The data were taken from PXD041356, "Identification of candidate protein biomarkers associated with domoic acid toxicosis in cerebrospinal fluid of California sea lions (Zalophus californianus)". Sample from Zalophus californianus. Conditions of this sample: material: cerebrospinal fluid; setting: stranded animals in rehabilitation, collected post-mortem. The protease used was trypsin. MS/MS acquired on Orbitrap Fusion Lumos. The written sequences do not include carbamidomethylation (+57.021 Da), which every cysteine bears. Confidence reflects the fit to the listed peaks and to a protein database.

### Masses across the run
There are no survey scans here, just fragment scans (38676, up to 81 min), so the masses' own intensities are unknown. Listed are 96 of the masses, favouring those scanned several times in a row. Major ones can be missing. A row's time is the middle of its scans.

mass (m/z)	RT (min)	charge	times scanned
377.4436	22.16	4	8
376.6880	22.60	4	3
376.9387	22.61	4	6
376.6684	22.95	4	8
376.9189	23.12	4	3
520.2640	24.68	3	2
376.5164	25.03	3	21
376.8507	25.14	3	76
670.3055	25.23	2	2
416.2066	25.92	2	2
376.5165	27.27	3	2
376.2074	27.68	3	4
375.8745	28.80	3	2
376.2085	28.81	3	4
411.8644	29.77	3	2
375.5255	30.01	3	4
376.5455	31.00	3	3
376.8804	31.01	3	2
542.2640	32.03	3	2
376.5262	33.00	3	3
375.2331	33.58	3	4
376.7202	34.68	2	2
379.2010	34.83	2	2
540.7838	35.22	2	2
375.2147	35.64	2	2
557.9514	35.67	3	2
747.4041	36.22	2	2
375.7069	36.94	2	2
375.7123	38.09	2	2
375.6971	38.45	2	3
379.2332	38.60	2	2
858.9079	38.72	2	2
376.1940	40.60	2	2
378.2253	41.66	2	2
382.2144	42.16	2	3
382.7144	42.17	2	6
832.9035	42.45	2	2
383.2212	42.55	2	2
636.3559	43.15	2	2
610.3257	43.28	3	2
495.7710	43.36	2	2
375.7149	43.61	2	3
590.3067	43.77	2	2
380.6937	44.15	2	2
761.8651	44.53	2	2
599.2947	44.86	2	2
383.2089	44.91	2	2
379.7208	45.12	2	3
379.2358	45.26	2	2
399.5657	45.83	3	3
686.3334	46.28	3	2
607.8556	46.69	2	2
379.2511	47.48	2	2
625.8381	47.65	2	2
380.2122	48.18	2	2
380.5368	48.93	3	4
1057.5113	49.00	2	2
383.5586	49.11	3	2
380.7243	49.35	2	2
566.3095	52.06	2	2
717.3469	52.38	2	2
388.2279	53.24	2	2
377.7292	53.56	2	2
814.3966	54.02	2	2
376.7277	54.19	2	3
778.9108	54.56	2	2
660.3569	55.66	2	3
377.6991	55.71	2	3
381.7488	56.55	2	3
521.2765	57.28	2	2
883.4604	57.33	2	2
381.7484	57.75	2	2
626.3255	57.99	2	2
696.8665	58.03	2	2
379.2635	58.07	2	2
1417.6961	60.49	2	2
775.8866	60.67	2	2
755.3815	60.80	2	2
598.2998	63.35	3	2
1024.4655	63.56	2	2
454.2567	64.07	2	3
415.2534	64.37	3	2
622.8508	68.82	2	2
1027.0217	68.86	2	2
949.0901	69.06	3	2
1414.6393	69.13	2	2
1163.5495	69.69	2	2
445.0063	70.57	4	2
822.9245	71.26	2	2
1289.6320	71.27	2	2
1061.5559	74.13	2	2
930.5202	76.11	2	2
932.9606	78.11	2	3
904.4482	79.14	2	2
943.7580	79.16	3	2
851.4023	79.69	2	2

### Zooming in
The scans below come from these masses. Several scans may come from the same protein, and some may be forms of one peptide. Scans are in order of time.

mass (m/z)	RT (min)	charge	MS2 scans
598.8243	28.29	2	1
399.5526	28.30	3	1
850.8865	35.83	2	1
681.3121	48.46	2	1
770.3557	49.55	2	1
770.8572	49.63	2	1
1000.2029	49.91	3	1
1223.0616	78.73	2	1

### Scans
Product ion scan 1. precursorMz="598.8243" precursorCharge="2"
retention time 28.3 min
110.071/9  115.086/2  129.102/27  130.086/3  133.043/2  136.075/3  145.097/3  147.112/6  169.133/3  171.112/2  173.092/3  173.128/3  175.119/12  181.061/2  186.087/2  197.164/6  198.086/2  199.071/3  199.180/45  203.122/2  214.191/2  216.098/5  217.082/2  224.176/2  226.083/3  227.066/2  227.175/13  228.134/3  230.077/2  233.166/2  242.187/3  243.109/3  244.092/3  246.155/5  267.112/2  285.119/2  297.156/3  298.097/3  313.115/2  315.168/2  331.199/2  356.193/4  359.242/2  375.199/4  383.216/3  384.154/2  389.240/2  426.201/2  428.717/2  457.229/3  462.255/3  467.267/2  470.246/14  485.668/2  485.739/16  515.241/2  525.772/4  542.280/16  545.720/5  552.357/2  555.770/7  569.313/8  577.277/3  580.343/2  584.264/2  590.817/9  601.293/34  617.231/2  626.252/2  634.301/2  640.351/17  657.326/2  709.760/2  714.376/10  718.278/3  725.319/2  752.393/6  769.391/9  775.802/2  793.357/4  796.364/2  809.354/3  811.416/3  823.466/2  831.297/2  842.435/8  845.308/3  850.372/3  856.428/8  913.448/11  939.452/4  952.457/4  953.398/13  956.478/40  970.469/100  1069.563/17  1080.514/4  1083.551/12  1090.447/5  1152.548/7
First choice: ILGGSEAVSHAR
Match probability: 0.99
Other contenders: none
Protein: Complement factor D (CFD, A0A6J2CEH0)
Matched peaks:
- Imm-H, 110.071
- internal LG, 171.112
- y1, 175.119
- internal SE-H2O, 199.071
- a2, 199.180
- internal SE, 217.082
- b2, 227.175
- internal LGG, 228.134
- y2, 246.155
- internal LGGS, 315.168
- y3, 383.216
- y8++, 428.717
- y9++, 457.229
- y4, 470.246
- y10++, 485.739
- y11++, 542.280
- y5, 569.313
- y6, 640.351
- y7, 769.391
- y8, 856.428
- y9, 913.448
- y10-H2O, 952.457
- y10, 970.469
- y11, 1083.551

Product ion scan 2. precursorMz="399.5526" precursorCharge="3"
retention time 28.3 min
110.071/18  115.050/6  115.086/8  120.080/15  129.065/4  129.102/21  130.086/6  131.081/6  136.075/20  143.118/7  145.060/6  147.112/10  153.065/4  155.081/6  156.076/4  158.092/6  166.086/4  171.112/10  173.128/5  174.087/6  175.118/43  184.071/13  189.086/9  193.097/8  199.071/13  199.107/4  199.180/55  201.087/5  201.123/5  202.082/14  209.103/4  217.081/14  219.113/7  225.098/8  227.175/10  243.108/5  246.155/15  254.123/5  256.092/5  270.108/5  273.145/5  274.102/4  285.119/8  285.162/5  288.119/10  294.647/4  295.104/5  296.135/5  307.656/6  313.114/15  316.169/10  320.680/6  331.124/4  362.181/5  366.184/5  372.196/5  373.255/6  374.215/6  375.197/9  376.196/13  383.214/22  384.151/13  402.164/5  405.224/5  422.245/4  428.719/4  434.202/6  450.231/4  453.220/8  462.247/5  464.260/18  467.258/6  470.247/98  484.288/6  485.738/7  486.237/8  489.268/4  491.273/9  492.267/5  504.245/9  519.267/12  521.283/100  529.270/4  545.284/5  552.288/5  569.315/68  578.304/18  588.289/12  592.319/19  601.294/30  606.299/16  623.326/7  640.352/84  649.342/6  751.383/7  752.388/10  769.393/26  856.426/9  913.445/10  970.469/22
Same neutral mass as scan 1, at another charge and at about the same time. Shared peaks include scan 1's y5, y6, y7, y8, y8++, y9, y10 and y10++.
First choice: ILGGSEAVSHAR
Match probability: 0.99
Other contenders: none
Protein: Complement factor D (CFD, A0A6J2CEH0)
Matched peaks:
- Imm-H, 110.071
- internal GG, 115.050
- internal LG-CO, 143.118
- internal GS, 145.060
- y1-NH3, 158.092
- internal LG, 171.112
- y1, 175.118
- internal GGS-H2O, 184.071
- internal SE-CO, 189.086
- internal SE-H2O, 199.071
- a2, 199.180
- internal EA, 201.087
- internal GGS, 202.082
- internal HA, 209.103
- internal SE, 217.081
- internal SH, 225.098
- b2, 227.175
- y2, 246.155
- internal GSE-H2O, 256.092
- internal SEA-H2O, 270.108
- internal GSE, 274.102
- y5++, 285.162
- internal SEA, 288.119
- internal SHA, 296.135
- y6++, 320.680
- internal GGSE, 331.124
- y3-NH3, 366.184
- y7-H2O++, 376.196
- y3, 383.214
- y8++, 428.719
- y4-NH3, 453.220
- y4, 470.247
- y10++, 485.738
- y10++ isotope, 486.237
- y5-NH3, 552.288
- y5, 569.315
- y6-NH3, 623.326
- y6, 640.352
- y7-H2O, 751.383
- y7, 769.393
- y8, 856.426
- y9, 913.445
- y10, 970.469

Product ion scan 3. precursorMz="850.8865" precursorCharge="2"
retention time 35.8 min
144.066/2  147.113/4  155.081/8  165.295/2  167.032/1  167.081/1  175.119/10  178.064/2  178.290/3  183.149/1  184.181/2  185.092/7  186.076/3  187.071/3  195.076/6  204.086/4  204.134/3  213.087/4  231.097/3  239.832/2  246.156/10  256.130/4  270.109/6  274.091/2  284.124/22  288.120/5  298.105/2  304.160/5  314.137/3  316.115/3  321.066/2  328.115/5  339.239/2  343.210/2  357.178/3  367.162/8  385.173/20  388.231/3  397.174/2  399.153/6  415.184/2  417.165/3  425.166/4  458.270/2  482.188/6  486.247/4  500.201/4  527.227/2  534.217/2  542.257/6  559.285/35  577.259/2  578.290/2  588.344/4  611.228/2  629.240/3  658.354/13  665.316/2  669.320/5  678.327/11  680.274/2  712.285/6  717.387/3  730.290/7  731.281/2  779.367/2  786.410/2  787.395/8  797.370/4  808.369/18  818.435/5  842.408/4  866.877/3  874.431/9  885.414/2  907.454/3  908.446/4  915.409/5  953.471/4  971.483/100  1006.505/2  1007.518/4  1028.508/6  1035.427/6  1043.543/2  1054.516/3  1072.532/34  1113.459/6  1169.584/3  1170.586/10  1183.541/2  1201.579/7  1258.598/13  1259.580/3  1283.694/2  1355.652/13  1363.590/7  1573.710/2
First choice: ETDPGETPSEVPSEAR
Match probability: 0.99
Other contenders: none
Protein: 1-phosphatidylinositol 4,5-bisphosphate phosphodiesterase (PLCB1, A0A6J2F781)
Matched peaks:
- internal PG, 155.081
- internal PS-H2O, 167.081
- y1, 175.119
- internal PS, 185.092
- internal GE, 187.071
- b2-H2O, 213.087
- b2, 231.097
- y2, 246.156
- internal DPG, 270.109
- internal PGE, 284.124
- internal GET, 288.120
- internal TDP, 314.137
- b3-H2O, 328.115
- internal PGET, 385.173
- internal DPGE, 399.153
- internal ETPS, 415.184
- b4-H2O, 425.166
- b5-H2O, 482.188
- y9++, 486.247
- b5, 500.201
- y5-NH3, 542.257
- y5, 559.285
- b6-H2O, 611.228
- b6, 629.240
- y6, 658.354
- y13-H2O++, 669.320
- y13++, 678.327
- b7-H2O, 712.285
- b7, 730.290
- y7, 787.395
- y8, 874.431
- y9-H2O, 953.471
- y9, 971.483
- y10-H2O, 1054.516
- y10, 1072.532
- y11, 1201.579
- y12, 1258.598
- y13, 1355.652

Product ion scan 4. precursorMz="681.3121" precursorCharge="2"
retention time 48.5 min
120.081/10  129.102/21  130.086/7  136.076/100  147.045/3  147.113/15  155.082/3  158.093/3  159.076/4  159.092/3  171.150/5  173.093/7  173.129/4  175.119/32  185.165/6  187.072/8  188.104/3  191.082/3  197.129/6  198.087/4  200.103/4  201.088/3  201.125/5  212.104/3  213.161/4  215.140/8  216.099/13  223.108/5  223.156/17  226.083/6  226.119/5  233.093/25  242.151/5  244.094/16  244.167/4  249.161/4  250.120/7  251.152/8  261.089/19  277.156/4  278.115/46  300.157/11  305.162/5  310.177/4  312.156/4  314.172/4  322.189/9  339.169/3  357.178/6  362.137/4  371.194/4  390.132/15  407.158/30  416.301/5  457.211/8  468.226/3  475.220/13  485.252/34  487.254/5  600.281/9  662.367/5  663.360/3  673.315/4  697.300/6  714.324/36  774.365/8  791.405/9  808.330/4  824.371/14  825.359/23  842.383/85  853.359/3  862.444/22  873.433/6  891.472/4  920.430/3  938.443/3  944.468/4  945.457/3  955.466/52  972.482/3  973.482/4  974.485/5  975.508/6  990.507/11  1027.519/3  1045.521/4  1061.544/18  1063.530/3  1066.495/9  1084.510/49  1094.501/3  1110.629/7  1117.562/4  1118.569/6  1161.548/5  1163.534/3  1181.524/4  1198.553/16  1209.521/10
First choice: YNEIQNDYFR
Match probability: 0.99
Other contenders: none
Protein: 1-phosphatidylinositol 4,5-bisphosphate phosphodiesterase (PLCB1, A0A6J2F781)
Matched peaks:
- Imm-F, 120.081
- Imm-Y, 136.076
- y1-NH3, 158.093
- y1, 175.119
- internal NE-CO, 216.099
- internal NE-H2O, 226.083
- internal IQ, 242.151
- internal NE, 244.094
- a2, 250.120
- b2-NH3, 261.089
- b2, 278.115
- y2-NH3, 305.162
- y2, 322.189
- internal NEI-H2O, 339.169
- internal NEI, 357.178
- internal EIQ, 371.194
- b3-NH3, 390.132
- b3, 407.158
- y3-NH3, 468.226
- y3, 485.252
- y4, 600.281
- y5-NH3, 697.300
- y5, 714.324
- y6-H2O, 824.371
- y6-NH3, 825.359
- y6, 842.383
- y7-NH3, 938.443
- y7, 955.466
- y8-H2O, 1066.495
- y8, 1084.510
- y9-NH3, 1181.524
- y9, 1198.553

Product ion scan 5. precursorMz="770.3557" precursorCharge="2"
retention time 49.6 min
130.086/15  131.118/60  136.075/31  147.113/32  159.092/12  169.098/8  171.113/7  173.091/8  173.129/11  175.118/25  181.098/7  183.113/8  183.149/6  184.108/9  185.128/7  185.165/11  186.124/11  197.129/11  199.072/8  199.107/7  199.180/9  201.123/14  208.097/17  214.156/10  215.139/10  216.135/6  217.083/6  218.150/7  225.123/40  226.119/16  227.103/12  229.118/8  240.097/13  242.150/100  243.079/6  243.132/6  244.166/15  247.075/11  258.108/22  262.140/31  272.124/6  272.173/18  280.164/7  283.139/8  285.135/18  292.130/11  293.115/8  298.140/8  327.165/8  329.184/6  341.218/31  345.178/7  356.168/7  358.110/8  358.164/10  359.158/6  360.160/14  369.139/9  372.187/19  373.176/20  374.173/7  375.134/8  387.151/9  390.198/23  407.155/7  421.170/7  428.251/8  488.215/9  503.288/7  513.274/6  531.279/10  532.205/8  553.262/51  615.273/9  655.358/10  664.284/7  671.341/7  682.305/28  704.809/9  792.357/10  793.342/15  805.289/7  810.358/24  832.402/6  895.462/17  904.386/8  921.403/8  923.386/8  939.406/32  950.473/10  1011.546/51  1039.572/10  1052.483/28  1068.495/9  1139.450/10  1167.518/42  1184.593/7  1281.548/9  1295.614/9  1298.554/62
First choice: LQMDLEQEYQDK
Match probability: 0.99
Other contenders: none
Protein: 1-phosphatidylinositol 4,5-bisphosphate phosphodiesterase (PLCB1, A0A6J2F781)
Matched peaks:
- y1-NH3, 130.086
- Imm-Y, 136.075
- y1, 147.113
- internal DL-CO, 201.123
- a2, 214.156
- internal LE-CO, 215.139
- b2-NH3, 225.123
- internal DL, 229.118
- internal EQ-H2O, 240.097
- b2, 242.150
- internal LE, 243.132
- internal MD, 247.075
- internal EQ, 258.108
- y2, 262.140
- internal YQ, 292.130
- internal EY, 293.115
- b3-NH3, 356.168
- internal MDL, 360.160
- internal EQE-H2O, 369.139
- y3-H2O, 372.187
- y3-NH3, 373.176
- internal QMD, 375.134
- internal EQE, 387.151
- y3, 390.198
- internal YQD, 407.155
- internal QEY, 421.170
- b4, 488.215
- y4, 553.262
- y5, 682.305
- y11-H2O++, 704.809
- y6-H2O, 792.357
- y6-NH3, 793.342
- y6, 810.358
- y7-H2O, 921.403
- y7, 939.406
- y8, 1052.483
- y9, 1167.518
- y10, 1298.554

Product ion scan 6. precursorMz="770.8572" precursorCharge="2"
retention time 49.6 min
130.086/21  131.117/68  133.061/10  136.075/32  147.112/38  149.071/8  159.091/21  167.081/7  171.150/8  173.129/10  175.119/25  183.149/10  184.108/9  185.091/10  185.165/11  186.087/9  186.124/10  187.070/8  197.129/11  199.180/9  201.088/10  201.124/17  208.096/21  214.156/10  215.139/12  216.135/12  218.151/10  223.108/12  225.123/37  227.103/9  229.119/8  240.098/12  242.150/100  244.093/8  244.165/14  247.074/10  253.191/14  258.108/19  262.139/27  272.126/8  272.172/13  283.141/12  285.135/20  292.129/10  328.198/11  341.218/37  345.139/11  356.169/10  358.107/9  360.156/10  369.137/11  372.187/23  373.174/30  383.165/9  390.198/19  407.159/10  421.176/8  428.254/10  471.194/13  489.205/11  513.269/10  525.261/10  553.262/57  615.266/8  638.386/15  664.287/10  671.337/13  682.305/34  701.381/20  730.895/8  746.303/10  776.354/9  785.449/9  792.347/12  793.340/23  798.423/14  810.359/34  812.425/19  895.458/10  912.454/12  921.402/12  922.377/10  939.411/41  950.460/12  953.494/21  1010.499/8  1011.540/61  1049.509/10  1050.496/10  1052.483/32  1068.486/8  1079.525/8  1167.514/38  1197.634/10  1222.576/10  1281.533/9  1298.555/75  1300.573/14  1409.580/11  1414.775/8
First choice: LQMDLEQEYQDK via the M+1 peak
Match probability: 0.99
Other contenders: none
Protein: 1-phosphatidylinositol 4,5-bisphosphate phosphodiesterase (PLCB1, A0A6J2F781)
Matched peaks:
- y1-NH3, 130.086
- Imm-Y, 136.075
- y1, 147.112
- internal DL-CO, 201.124
- a2, 214.156
- b2-NH3, 225.123
- internal DL, 229.119
- internal EQ-H2O, 240.098
- b2, 242.150
- internal QD, 244.093
- internal MD, 247.074
- internal EQ, 258.108
- y2, 262.139
- internal YQ, 292.129
- internal MDL, 360.156
- y3-H2O, 372.187
- y3-NH3, 373.174
- y3, 390.198
- internal YQD, 407.159
- b4-NH3, 471.194
- y4, 553.262
- y5-H2O, 664.287
- y5, 682.305
- y6-H2O, 792.347
- y6-NH3, 793.340
- y6, 810.359
- y7-H2O, 921.402
- y7-NH3, 922.377
- y7, 939.411
- y8, 1052.483
- y9, 1167.514
- y10-NH3, 1281.533
- y10, 1298.555
- y11-NH3, 1409.580

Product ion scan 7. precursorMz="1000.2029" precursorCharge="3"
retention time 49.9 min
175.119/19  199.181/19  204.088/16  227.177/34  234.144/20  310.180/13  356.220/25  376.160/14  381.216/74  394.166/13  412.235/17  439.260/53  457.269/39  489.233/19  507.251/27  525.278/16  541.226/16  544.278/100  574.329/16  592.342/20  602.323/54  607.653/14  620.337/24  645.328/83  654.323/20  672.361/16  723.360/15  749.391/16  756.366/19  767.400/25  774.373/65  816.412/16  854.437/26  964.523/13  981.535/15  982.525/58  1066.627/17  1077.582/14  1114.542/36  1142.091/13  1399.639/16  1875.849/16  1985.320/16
First choice: unidentified

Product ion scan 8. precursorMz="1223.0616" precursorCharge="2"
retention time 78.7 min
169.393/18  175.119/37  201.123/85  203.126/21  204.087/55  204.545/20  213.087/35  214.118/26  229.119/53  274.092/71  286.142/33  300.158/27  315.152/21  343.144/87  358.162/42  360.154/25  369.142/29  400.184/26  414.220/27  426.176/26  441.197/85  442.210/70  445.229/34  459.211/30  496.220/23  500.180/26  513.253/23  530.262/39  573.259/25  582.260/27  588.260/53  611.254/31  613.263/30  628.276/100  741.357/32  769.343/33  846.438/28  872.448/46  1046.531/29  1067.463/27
First choice: not identified

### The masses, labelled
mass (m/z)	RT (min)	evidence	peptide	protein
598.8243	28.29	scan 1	ILGGSEAVSHAR	CFD
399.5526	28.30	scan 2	ILGGSEAVSHAR	CFD
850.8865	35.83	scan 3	ETDPGETPSEVPSEAR	PLCB1
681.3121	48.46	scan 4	YNEIQNDYFR	PLCB1
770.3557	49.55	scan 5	LQMDLEQEYQDK	PLCB1
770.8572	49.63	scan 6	LQMDLEQEYQDK via the M+1 peak	PLCB1
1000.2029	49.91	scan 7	unknown	-
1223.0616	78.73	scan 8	unknown	-

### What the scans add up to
- Scans 3, 4, 5 and 6: 3 peptides of 1-phosphatidylinositol 4,5-bisphosphate phosphodiesterase (PLCB1, A0A6J2F781). These scans cover residues 841-856, 952-961 and 1142-1153 of its 1216 residues.